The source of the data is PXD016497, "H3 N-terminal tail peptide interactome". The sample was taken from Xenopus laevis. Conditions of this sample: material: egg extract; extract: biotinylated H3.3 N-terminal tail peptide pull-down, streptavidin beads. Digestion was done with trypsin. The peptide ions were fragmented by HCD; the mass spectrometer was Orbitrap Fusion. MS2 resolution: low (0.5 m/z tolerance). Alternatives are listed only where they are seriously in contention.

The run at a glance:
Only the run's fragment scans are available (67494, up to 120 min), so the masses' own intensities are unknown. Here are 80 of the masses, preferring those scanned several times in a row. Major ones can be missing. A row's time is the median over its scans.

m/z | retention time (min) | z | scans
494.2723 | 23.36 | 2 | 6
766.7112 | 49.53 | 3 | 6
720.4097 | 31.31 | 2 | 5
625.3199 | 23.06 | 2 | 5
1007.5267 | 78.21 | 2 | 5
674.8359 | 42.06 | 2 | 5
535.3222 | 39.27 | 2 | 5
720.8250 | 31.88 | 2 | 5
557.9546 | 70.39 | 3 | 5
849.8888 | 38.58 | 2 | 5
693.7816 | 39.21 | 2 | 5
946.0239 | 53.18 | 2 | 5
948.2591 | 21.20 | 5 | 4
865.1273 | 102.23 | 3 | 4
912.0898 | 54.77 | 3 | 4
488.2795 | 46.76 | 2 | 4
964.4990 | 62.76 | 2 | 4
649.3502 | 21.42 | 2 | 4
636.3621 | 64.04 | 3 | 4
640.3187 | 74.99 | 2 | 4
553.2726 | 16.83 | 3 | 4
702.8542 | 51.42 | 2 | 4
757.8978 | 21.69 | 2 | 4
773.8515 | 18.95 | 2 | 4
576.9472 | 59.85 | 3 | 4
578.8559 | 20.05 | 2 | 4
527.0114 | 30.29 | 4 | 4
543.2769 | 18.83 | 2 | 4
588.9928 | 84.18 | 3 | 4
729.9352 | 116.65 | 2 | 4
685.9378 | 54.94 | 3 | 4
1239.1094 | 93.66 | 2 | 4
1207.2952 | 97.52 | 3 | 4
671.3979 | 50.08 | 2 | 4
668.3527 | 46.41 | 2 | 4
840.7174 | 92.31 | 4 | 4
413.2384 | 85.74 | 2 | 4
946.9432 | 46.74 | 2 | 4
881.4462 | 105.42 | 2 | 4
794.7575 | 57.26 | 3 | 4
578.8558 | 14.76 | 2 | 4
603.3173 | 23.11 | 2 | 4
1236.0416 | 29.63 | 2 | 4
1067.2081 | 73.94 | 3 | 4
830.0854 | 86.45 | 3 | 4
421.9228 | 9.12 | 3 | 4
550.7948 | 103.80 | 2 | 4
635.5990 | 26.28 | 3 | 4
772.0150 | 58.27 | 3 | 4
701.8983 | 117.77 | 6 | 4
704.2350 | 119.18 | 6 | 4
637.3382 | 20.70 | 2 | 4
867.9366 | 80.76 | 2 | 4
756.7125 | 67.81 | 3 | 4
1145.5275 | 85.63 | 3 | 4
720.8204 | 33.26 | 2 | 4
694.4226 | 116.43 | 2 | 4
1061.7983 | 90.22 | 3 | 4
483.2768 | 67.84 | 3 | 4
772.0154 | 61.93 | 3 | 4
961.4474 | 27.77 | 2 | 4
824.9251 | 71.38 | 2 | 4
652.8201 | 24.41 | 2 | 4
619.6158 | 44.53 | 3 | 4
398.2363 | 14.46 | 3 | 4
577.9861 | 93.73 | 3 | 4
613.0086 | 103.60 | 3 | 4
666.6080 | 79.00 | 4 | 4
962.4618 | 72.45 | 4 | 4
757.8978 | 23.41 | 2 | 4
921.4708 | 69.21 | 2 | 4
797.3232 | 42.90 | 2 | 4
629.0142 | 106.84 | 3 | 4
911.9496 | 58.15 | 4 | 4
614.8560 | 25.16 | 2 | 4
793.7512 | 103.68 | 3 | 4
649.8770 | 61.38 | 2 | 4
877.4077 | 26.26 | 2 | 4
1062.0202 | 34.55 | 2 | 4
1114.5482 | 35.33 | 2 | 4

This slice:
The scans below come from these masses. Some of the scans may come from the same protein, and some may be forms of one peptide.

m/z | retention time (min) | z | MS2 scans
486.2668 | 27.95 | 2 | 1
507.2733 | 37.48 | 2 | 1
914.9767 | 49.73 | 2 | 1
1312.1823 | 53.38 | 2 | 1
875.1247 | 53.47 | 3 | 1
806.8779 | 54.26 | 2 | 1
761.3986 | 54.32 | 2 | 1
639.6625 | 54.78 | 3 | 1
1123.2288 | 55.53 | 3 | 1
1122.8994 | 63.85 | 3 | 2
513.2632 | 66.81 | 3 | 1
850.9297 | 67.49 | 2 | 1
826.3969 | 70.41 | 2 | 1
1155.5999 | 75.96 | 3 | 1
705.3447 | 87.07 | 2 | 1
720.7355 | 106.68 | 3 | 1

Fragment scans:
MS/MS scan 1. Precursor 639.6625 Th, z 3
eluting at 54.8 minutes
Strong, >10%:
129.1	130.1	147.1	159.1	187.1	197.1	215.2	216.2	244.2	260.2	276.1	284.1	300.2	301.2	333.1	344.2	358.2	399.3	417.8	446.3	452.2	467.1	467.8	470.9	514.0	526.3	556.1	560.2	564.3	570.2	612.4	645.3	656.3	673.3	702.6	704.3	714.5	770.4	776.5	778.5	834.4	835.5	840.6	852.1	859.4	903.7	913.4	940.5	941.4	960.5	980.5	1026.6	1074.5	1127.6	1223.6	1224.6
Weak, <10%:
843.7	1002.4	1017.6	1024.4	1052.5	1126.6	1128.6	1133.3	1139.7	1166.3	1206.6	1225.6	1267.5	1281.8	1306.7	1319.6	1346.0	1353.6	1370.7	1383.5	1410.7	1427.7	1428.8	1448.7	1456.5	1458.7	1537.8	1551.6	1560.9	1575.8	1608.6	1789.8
Annotated peaks: y1 +K 147.1 | y2 +P 244.2 | y3 +N 358.2 | y8 940.5 | y8^2 470.9 | y10 +GE 1126.6 | y11 +P 1223.6 | y11^2 612.4 | y12 +F 1370.7 | y13 +G 1427.7 | y13^2 714.5 | y14^2 +Q 778.5 | y15^2 +F 852.1 | b2 +IT 215.2 | b10 1074.5 | y1-18 129.1 | y9-17 1052.5 | y9-18^2 526.3 | y11-17 1206.6 | y13-17 1410.7 | b2-18 197.1 | b3-18 344.2 | a2 187.1 | y8+i 941.4 | y11+i 1224.6 | y13+i 1428.8
Plausible peptides:
  ITFQGFPGEPDKELNPK: 99%

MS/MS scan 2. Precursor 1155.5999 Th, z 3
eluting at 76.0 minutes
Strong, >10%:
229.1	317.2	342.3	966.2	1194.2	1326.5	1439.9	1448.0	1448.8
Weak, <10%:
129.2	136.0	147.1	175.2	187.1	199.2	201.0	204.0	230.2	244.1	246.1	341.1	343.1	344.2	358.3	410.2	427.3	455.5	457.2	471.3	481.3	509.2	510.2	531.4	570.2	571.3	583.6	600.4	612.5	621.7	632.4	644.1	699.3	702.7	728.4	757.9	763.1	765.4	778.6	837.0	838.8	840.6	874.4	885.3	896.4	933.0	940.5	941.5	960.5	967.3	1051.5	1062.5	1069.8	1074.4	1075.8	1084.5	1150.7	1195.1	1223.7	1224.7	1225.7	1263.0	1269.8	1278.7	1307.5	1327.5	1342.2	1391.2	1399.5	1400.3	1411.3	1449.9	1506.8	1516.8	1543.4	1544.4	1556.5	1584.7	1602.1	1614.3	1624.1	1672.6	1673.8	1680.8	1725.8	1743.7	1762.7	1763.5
Annotated peaks: y1 +K 147.1 | y2 +P 244.1 | y3 +N 358.3 | y4 +L 471.3 | y5 +E 600.4 | y6 +K 728.4 | y8 +PD 940.5 | y11 +PGE 1223.7 | y23^2 1278.7 | y27^2 1448.0 | b2 +VE 229.1 | b3 +I 342.3 | b5 +LD 570.2 | b18^2 933.0 | a4 427.3 | y8+i 941.5
Plausible peptides:
  VEILDPPSGAVPGDRITFQTFPGEPDKELNPK isolated at M+1: 80%
  VEILDPPSGAVPGDRITFQ(+0.98)TFPGEPDKELNPK: 20%
The 1 Da shift has two readings: isotope or deamidation.

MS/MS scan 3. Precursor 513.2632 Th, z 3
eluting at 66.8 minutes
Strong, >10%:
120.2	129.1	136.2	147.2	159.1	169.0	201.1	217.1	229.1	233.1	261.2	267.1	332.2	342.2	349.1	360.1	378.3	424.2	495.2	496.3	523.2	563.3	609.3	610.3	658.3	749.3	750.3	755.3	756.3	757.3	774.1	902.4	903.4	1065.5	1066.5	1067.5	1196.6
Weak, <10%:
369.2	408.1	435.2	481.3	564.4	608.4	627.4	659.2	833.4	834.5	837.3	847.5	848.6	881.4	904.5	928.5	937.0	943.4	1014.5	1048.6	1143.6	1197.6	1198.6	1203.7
Annotated peaks: y1 +K 147.2 | y3 +GK 332.2 | y4 +Y 495.2 | y5 +Y 658.3 | y6 +P 755.3 | y6^2 378.3 | y7 +F 902.4 | y8 +Y 1065.5 | y9 +M 1196.6 | b2 +ID 229.1 | b3 +L 342.2 | y1-18 129.1 | a2 201.1 | imm(F) 120.2 | imm(Y) 136.2 | y4+i 496.3 | y5+i 659.2 | y6+i 756.3 | y7+i 903.4 | y8+i 1066.5 | y9+i 1197.6
Plausible peptides:
  IDLMYFPYYGKK: 99%

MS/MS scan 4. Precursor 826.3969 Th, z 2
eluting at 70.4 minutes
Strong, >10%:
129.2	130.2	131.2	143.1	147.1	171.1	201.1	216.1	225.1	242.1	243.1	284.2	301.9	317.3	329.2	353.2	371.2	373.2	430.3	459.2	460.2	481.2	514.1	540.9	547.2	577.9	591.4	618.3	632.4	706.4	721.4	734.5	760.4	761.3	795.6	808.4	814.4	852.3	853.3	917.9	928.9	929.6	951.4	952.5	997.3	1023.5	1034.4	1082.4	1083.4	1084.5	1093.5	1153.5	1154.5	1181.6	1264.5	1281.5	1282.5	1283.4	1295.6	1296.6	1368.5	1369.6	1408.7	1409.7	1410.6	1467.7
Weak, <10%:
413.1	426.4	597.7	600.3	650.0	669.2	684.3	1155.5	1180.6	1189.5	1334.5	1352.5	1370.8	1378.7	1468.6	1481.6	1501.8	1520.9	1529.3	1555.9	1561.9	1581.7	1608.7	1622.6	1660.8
Annotated peaks: y1 +K 147.1 | y3 +PE 373.2 | y4 +S 460.2 | y5 +S 547.2 | y6 +A 618.3 | y7 +C 721.4 | y8 +M 852.3 | y9 +V 951.4 | y10 +M 1082.4 | y11 +A 1153.5 | y12 +Q 1281.5 | y13 +S 1368.5 | y14 +L 1481.6 | b2 +GI 171.1 | b3 +L 284.2 | b4 +S 371.2 | b10 1034.4 | y6-18 600.3 | y12-17 1264.5 | b4-18 353.2 | b5-18 481.2 | b7-17 684.3 | a2 143.1 | y8+i 853.3 | y9+i 952.5 | y10+i 1083.4 | y11+i 1154.5 | y12+i 1282.5 | y13+i 1369.6
Plausible peptides:
  GILSQAMVMCASSPEK: 99%

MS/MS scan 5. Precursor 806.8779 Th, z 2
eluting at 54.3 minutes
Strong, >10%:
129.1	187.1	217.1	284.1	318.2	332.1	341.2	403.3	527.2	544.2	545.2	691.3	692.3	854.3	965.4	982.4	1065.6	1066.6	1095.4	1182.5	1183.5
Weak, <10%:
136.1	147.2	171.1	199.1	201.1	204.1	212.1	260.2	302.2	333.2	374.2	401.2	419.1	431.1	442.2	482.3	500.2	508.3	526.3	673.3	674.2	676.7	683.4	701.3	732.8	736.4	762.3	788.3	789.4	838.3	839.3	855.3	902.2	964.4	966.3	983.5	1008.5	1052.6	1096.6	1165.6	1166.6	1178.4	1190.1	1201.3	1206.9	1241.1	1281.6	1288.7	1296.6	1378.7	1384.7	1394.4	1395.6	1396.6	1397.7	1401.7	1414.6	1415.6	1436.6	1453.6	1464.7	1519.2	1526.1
Annotated peaks: y1 +K 147.2 | y2 +G 204.1 | y3 +N 318.2 | y5 +PE 544.2 | y6 +F 691.3 | y7 +Y 854.3 | y8 +Q 982.4 | y9 +L 1095.4 | y10 +S 1182.5 | y11 +V 1281.6 | y12 +D 1396.6 | b2 +TD 217.1 | b3 +D 332.1 | b4 +V 431.1 | y1-18 129.1 | y2-17 187.1 | y5-18 526.3 | y5-17 527.2 | y6-18 673.3 | y8-18 964.4 | y8-17 965.4 | y10-17 1165.6 | y12-18 1378.7 | b2-18 199.1 | b5-18 500.2 | a4 403.3 | imm(Y) 136.1 | y5+i 545.2 | y6+i 692.3 | y7+i 855.3 | y8-17+i 966.3 | y8+i 983.5 | y9+i 1096.6 | y10+i 1183.5 | y12+i 1397.7
Plausible peptides:
  TDDVSLQYFPENGK: 99%

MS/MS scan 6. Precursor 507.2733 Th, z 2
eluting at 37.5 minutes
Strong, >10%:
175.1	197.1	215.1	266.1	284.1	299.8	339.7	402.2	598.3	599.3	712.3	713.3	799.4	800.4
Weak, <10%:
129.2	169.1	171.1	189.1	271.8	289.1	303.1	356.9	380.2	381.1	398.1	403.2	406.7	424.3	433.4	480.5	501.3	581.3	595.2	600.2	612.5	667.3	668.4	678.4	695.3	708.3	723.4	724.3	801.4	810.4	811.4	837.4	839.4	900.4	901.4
Annotated peaks: y1 +R 175.1 | y2 +N 289.1 | y3 +L 402.2 | y4 +V 501.3 | y5 +P 598.3 | y5^2 299.8 | y6 +N 712.3 | y7 +S 799.4 | y8 +T 900.4 | b2 +(+42.01)-AT 215.1 | b8 839.4 | y5-17 581.3 | y6-17 695.3 | b2-18 197.1 | b3-18 284.1 | b4-18 398.1 | b6-17 595.2 | b7-17 708.3 | y3+i 403.2 | y5+i 599.3 | y6+i 713.3 | y8+i 901.4
Plausible peptides:
  (+42.01)-ATSNPVLNR: 99%

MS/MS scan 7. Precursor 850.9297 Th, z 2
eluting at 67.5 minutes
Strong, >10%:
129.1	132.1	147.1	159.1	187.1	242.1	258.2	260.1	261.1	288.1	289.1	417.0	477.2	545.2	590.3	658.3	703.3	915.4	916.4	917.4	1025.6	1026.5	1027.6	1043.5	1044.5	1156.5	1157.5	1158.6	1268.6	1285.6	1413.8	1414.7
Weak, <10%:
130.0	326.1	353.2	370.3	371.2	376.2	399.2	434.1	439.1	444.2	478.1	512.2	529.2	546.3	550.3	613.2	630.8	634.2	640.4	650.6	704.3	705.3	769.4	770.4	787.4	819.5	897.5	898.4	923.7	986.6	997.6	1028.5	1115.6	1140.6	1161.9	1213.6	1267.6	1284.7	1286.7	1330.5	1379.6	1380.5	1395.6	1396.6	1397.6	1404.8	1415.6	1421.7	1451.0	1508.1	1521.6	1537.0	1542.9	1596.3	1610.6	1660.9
Annotated peaks: y1 +K 147.1 | y3 +ND 376.2 | y4 +T 477.2 | y5 +L 590.3 | y6 +L 703.3 | y8 +PD 915.4 | y9 +Q 1043.5 | y10 +I 1156.5 | y11 +Q 1284.7 | y12 +E 1413.8 | b2 +TW 288.1 | b4 +EQ 545.2 | b5 +I 658.3 | y1-18 129.1 | y8-18 897.5 | y8-17 898.4 | y9-17 1026.5 | y11-17 1267.6 | y12-18 1395.6 | y12-17 1396.6 | b3-18 399.2 | b5-18 640.4 | b6-17 769.4 | b12-18 1421.7 | a2 260.1 | imm(W) 159.1 | y4+i 478.1 | b4+i 546.3 | y6+i 704.3 | b6-17+i 770.4 | y8+i 916.4 | y9-17+i 1027.6 | y10+i 1157.5 | y12-17+i 1397.6
Plausible peptides:
  TWEQIQPDLLTNDK: 99%

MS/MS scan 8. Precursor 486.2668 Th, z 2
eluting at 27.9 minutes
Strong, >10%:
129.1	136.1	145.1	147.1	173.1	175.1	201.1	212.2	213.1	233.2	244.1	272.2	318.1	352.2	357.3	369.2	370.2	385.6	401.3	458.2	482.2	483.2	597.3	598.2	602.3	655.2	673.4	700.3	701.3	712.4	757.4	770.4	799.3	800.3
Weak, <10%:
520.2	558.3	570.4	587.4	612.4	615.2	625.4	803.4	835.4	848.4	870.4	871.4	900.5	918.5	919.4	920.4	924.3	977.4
Relative to scan 6, the neutral mass is about 42.01 Da lighter. The peaks in common include that scan's y1, y6 and y7. Moved by the same mass: that scan's b2 to 173.1.
Annotated peaks: y1 +R 175.1 | y6 712.4 | y7 +S 799.3 | b2 +AT 173.1 | b6 570.4 | y2-17 272.2 | a2 145.1
Plausible peptides:
  ATSNPVLNR: 99%

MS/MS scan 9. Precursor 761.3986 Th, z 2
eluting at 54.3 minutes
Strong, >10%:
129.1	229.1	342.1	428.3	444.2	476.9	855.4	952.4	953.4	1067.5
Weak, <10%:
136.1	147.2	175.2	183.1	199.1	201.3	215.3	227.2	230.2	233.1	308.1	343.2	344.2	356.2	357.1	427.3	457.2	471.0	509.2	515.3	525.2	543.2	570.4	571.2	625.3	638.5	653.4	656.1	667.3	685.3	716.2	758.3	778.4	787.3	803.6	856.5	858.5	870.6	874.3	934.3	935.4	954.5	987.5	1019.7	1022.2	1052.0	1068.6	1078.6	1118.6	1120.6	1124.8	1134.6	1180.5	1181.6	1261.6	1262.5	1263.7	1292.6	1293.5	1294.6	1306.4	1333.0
Annotated peaks: y1 +R 175.2 | y4 +PGD 444.2 | y5 +V 543.2 | y8 +SGA 758.3 | y9 +P 855.4 | y9^2 428.3 | y10 +P 952.4 | y10^2 476.9 | y11 +D 1067.5 | y12 +L 1180.5 | b2 +VE 229.1 | b3 +I 342.1 | b5 +LD 570.4 | b6 +P 667.3 | b11 1078.6 | y7-18 653.4 | y10-17 935.4 | a2 201.3 | a4 427.3 | b5+i 571.2 | y9+i 856.5 | y10+i 953.4 | y11+i 1068.6 | y12+i 1181.6
Plausible peptides:
  VEILDPPSGAVPGDR: 99%

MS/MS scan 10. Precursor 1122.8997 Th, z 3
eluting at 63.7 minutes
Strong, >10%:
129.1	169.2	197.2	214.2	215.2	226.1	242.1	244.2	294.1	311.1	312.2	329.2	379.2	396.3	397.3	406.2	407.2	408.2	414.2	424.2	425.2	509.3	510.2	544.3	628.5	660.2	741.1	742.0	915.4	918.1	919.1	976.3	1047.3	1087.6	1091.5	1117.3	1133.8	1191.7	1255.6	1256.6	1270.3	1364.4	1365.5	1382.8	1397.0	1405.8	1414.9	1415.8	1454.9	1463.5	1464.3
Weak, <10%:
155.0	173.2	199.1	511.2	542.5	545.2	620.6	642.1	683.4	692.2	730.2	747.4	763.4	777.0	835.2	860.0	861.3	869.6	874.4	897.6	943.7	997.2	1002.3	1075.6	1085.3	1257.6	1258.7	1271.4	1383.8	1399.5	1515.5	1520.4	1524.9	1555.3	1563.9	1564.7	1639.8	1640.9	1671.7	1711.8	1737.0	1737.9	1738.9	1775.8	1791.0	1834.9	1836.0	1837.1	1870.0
Annotated peaks: y2 +PK 244.2 | y5 +PPA 509.3 | y7 +SS(+79.97) 763.4 | y10 +PVK 1087.6 | y10^2 544.3 | y12 +PA 1255.6 | y12^2 628.5 | y14^2 +PQ 741.1 | y18 1834.9 | y18^2 918.1 | y20^2 +SA 997.2 | y23^2 +SSV 1133.8 | y26^2 +SAD 1270.3 | y28^2 +ST 1364.4 | y29^2 +T 1414.9 | y30^2 +P 1463.5 | y30^3 976.3 | b2 +QI 242.1 | b3 +S 329.2 | b9 915.4 | y1-18 129.1 | y2-18 226.1 | y8-17 874.4 | y8-98^2 397.3 | y14-98 1382.8 | y17-98 1639.8 | y18-98 1737.0 | y29-18^2 1405.8 | b3-18 311.1 | b4-18 424.2 | b9-18 897.6 | b18-17 1711.8 | a2 214.2 | a4 414.2 | y29^3 or b20^2 943.7 | y5+i 510.2 | y12+i 1256.6 | y17-98+i 1640.9
Plausible peptides:
  QISIPTSTSADSSVSAPVSAPQPAPVKSS(+79.97)PPAPK: 75%
  QISIPTSTSADSSVSAPVSAPQPAPVKS(+79.97)SPPAPK: 20%
The site of the modification is ambiguous.

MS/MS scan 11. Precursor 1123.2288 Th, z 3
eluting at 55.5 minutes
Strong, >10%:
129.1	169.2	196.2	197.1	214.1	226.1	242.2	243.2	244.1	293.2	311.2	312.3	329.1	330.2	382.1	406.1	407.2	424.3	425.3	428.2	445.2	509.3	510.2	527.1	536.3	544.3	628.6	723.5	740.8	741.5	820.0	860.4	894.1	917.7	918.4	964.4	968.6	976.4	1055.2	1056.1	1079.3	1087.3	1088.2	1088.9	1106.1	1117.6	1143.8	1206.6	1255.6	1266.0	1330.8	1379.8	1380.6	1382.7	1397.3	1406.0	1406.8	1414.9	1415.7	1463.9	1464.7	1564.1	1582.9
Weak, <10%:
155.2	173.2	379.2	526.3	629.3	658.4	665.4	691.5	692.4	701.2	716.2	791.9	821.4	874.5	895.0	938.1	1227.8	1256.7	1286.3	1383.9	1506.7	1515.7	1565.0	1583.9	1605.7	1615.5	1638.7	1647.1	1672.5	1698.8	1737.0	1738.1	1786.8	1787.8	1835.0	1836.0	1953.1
Annotated peaks: y2 +PK 244.1 | y5 +PPA 509.3 | y7^2 +SS(+79.97) 382.1 | y10^2 +PVK 544.3 | y12 +PA 1255.6 | y12^2 628.6 | y14^2 +PQ 740.8 | y16 +SA 1638.7 | y16^2 820.0 | y18 +PV 1835.0 | y18^2 918.4 | y19^2 +T 968.6 | y22^2 +STS 1106.1 | y24^2 +NS 1206.6 | y28^2 1379.8 | y30^2 +PA 1463.9 | y30^3 976.4 | y32^2 +SI 1564.1 | b2 +QI 242.2 | b3 +S 329.1 | y1-18 129.1 | y2-18 226.1 | y6-18 658.4 | y7-98 665.4 | y8-17 874.5 | y14-98 1382.7 | y17-18^2 860.4 | y18-98 1737.0 | y28-98^2 1330.8 | b3-18 311.2 | b4-18 424.3 | b16-18 1515.7 | a2 214.1 | y30-98^2 or y29^2 1414.9 | b4-18+i 425.3 | y5+i 510.2 | y12+i 1256.7 | y14-98+i 1383.9 | y18+i 1836.0
Plausible peptides:
  QISIPASTSANSSTSTPVSAPQPAPVKSS(+79.97)PPAPK: 85%
  QISIPASTSANSSTSTPVSAPQPAPVKS(+79.97)SPPAPK: 10%
The site of the modification is ambiguous.

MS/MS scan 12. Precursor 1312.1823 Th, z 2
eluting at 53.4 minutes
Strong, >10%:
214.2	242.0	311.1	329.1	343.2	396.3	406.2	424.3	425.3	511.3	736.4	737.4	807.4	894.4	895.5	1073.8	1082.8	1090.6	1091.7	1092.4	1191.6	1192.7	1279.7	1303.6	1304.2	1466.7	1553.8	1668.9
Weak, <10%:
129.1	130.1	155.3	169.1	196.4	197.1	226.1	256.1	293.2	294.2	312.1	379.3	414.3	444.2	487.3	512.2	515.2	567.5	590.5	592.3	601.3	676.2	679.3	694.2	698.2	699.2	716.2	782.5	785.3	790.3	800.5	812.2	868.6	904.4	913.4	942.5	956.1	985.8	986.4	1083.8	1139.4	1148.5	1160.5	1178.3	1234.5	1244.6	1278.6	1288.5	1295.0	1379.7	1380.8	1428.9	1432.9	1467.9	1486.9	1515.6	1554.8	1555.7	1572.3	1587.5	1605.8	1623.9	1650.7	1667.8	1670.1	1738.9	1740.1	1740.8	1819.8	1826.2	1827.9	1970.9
Compared with scan 11, the neutral mass is about 744.31 Da lighter. Recurring here: scan 11's b2 and b3. Moved by the same mass, divided by the ion's charge: that scan's y12 to 511.3 (y5 here), y16 to 894.4 (y9 here), y18 to 1090.6 (y11 here), y30^2 to 1091.7 (y23^2 here).
Annotated peaks: y3 +PVK 343.2 | y5 +PA 511.3 | y7 +PQ 736.4 | y8 +A 807.4 | y9 +S 894.4 | y11 +PV 1090.6 | y12 +T 1191.6 | y13 +S 1278.6 | y14 +T 1379.7 | y15 +S 1466.7 | y16 +S 1553.8 | y17 +N 1667.8 | y18 +A 1738.9 | y19^2 +S 913.4 | y23^2 1091.7 | y24^2 +I 1148.5 | b2 +QI 242.0 | b3 +S 329.1 | b13 1244.6 | y1-18 129.1 | y1-17 130.1 | y4-18 396.3 | y19-18^2 904.4 | b3-18 311.1 | b4-18 424.3 | b6-18 592.3 | b7-18 679.3 | a2 214.2 | b12-18 or y24-18^2 1139.4 | y5+i 512.2 | y7+i 737.4 | y9+i 895.5 | y15+i 1467.9 | y16+i 1554.8 | y18+i 1740.1
Plausible peptides:
  QISIPASTSANSSTSTPVSAPQPAPVK: 99%

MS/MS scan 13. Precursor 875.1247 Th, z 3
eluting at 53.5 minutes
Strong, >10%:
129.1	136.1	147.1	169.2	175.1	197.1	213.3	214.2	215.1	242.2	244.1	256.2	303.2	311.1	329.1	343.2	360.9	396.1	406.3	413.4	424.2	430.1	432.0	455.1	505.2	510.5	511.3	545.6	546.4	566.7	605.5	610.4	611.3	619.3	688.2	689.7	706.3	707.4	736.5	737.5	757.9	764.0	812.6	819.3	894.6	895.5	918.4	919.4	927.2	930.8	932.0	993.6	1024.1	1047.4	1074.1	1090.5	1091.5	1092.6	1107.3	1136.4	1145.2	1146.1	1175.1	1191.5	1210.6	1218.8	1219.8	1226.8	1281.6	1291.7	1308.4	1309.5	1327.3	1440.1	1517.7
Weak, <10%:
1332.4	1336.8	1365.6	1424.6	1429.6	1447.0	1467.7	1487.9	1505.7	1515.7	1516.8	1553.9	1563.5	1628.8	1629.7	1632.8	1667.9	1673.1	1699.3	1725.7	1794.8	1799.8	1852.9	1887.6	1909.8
The same neutral mass as scan 12, at another charge and at about the same time. The peaks in common include that scan's b3, y3, y5, y7, y9, y11, y16 and y17.
Annotated peaks: y1 +K 147.1 | y3 +PV 343.2 | y5 +PA 511.3 | y5^2 256.2 | y7 +PQ 736.5 | y9 +SA 894.6 | y10 +V 993.6 | y11 +P 1090.5 | y16 1553.9 | y17 +N 1667.9 | b2 +QI 242.2 | b3 +S 329.1 | b6 +IPA 610.4 | y1-18 129.1 | y20-17 1909.8 | b3-18 311.1 | b4-18 424.2 | b16-18 1515.7 | b19-17 1799.8 | a2 214.2 | y12 or y25^2 1191.5 | y7+i 737.5 | y9+i 895.5
Plausible peptides:
  QISIPASTSANSSTSTPVSAPQPAPVK: 98%

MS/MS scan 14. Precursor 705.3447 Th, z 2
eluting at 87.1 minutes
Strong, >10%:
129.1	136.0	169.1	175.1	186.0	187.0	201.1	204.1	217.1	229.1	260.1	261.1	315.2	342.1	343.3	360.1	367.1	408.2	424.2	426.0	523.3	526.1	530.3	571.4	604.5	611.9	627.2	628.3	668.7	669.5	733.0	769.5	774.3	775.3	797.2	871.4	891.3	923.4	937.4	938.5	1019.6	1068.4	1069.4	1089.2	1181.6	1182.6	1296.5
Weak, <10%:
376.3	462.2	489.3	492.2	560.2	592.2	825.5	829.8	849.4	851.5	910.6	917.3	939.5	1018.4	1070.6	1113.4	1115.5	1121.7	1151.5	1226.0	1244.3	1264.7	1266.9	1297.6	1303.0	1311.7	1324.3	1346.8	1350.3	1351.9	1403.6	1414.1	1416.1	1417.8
Compared with scan 3, the neutral mass is about 128.09 Da lighter. The peaks in common include scan 3's b2 and b3. Shifted by that mass: that scan's y3 to 204.1 (y2 here), y4 to 367.1 (y3 here), y5 to 530.3 (y4 here), y6 to 627.2 (y5 here), y7 to 774.3 (y6 here).
Annotated peaks: y2 +GK 204.1 | y3 +Y 367.1 | y4 +Y 530.3 | y5 +P 627.2 | y6 +F 774.3 | y7 +Y 937.4 | y8 +M 1068.4 | y9 +L 1181.6 | y10 +D 1296.5 | b2 +ID 229.1 | b3 +L 342.1 | y1-18 129.1 | y2-18 186.0 | a2 201.1 | imm(Y) 136.0 | y5+i 628.3 | y6+i 775.3 | y7+i 938.5 | y8+i 1069.4 | y9+i 1182.6 | y10+i 1297.6
Plausible peptides:
  IDLMYFPYYGK: 99%

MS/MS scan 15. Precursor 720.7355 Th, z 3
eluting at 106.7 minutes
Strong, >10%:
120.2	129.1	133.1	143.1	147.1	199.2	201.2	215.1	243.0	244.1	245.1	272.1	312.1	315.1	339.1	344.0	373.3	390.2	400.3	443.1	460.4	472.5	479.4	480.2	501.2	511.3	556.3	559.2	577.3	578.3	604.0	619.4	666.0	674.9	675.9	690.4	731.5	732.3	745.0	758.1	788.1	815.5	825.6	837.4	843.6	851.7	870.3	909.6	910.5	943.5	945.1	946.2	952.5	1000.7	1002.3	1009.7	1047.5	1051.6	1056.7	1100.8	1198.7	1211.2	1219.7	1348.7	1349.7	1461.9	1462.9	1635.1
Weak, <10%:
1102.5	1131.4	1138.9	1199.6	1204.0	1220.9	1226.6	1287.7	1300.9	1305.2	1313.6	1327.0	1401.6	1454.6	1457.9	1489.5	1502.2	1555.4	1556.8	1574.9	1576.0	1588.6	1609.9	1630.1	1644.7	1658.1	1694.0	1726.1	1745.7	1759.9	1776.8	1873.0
Annotated peaks: y1 +K 147.1 | y3 +LL 373.3 | y4 +S 460.4 | y7 +QQV 815.5 | y8 +K 943.5 | y8^2 472.5 | y9 +L 1056.7 | y10 +Y 1219.7 | y11 +E 1348.7 | y11^2 674.9 | y12 +I 1461.9 | y12^2 731.5 | y13 +I 1574.9 | y13^2 788.1 | y15^2 +DQ 909.6 | y16^2 +A 945.1 | y17^2 +E 1009.7 | b2 +AA 143.1 | b3 +E 272.1 | y1-18 129.1 | a16 1759.9 | y12+i 1462.9
Plausible peptides:
  AAEADQIIEYLKQQVSLLK: 99%

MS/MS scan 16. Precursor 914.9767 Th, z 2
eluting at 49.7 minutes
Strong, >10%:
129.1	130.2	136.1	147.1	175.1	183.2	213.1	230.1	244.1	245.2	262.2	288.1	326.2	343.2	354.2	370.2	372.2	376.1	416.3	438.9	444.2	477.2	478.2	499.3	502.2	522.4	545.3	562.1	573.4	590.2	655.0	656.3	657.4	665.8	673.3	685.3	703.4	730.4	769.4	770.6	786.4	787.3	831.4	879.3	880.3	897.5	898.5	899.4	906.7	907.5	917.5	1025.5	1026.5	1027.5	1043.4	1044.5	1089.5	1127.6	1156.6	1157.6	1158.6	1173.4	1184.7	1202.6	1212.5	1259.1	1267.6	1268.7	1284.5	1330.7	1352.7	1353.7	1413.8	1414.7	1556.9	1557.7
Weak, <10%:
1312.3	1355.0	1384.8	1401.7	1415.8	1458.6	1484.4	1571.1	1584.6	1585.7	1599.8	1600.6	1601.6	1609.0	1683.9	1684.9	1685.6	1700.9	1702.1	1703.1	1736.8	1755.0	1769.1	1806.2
Against scan 7, the neutral mass is about 128.09 Da heavier. Shared peaks include scan 7's y1, y3, y4, y5, y6, y9, y10 and y12. Moved by the same mass: that scan's b2 to 416.3 (b3 here), b4 to 673.3 (b5 here), b5 to 786.4 (b6 here).
Annotated peaks: y1 +K 147.1 | y2 +D 262.2 | y3 +N 376.1 | y4 +T 477.2 | y5 +L 590.2 | y6 +L 703.4 | y9 +QPD 1043.4 | y9^2 522.4 | y10 +I 1156.6 | y12 +EQ 1413.8 | y13 +W 1599.8 | y14 +T 1700.9 | b2 +KT 230.1 | b3 +W 416.3 | b4 +E 545.3 | b5 +Q 673.3 | b6 +I 786.4 | b11 1352.7 | y1-18 129.1 | y2-18 244.1 | y6-18 685.3 | y9-18 1025.5 | y9-17 1026.5 | y11-17 1267.6 | y14-17 1683.9 | b2-17 213.1 | b5-17 656.3 | b6-17 769.4 | b7-17 or y8-18 897.5 | y4+i 478.2 | y9-17+i 1027.5 | y9+i 1044.5 | y11-17+i 1268.7 | b11+i 1353.7 | y14-17+i 1684.9
Plausible peptides:
  KTWEQIQPDLLTNDK: 99%

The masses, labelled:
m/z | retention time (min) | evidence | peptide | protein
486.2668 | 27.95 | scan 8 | ATSNPVLNR | aimp1.S
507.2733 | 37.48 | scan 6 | (+42.01)-ATSNPVLNR | aimp1.S
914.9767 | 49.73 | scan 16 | KTWEQIQPDLLTNDK | aimp1.S
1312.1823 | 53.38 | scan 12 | QISIPASTSANSSTSTPVSAPQPAPVK | a variant or close relative of aimp1.S
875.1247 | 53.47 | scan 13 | QISIPASTSANSSTSTPVSAPQPAPVK | a variant or close relative of aimp1.S
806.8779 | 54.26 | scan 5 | TDDVSLQYFPENGK | atp1b3.L
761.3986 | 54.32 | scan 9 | VEILDPPSGAVPGDR | aimp1.S
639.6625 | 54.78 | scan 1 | ITFQGFPGEPDKELNPK | aimp1.S
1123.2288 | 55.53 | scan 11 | QISIPASTSANSSTSTPVSAPQPAPVKSS(+79.97)PPAPK (site uncertain) | a variant or close relative of aimp1.S
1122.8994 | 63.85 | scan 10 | QISIPTSTSADSSVSAPVSAPQPAPVKSS(+79.97)PPAPK (site uncertain) | aimp1.S
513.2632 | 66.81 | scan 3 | IDLMYFPYYGKK | atp1b3.L
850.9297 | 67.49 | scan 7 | TWEQIQPDLLTNDK | aimp1.S
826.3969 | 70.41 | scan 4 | GILSQAMVMCASSPEK | aimp1.S
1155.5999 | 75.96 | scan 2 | VEILDPPSGAVPGDRITFQTFPGEPDKELNPK isolated at M+1 (uncertain) | a variant or close relative of aimp1.S
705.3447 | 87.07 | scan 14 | IDLMYFPYYGK | atp1b3.L
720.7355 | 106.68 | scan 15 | AAEADQIIEYLKQQVSLLK | a variant or close relative of aimp1.S

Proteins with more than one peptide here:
- Scans 1, 2, 4, 6, 7, 8, 9, 10, 11, 12, 13, 15 and 16: 11 peptides of Aminoacyl tRNA synthetase complex-interacting multifunctional protein 1 S homeolog isoform X1 (aimp1.S, A0A8J0TR51) or of its close relatives.
- Scans 3, 5 and 14: 3 peptides of Sodium/potassium-transporting ATPase subunit beta (atp1b3.L, Q7ZWT4). These scans cover residues 195-220 of its 277 residues.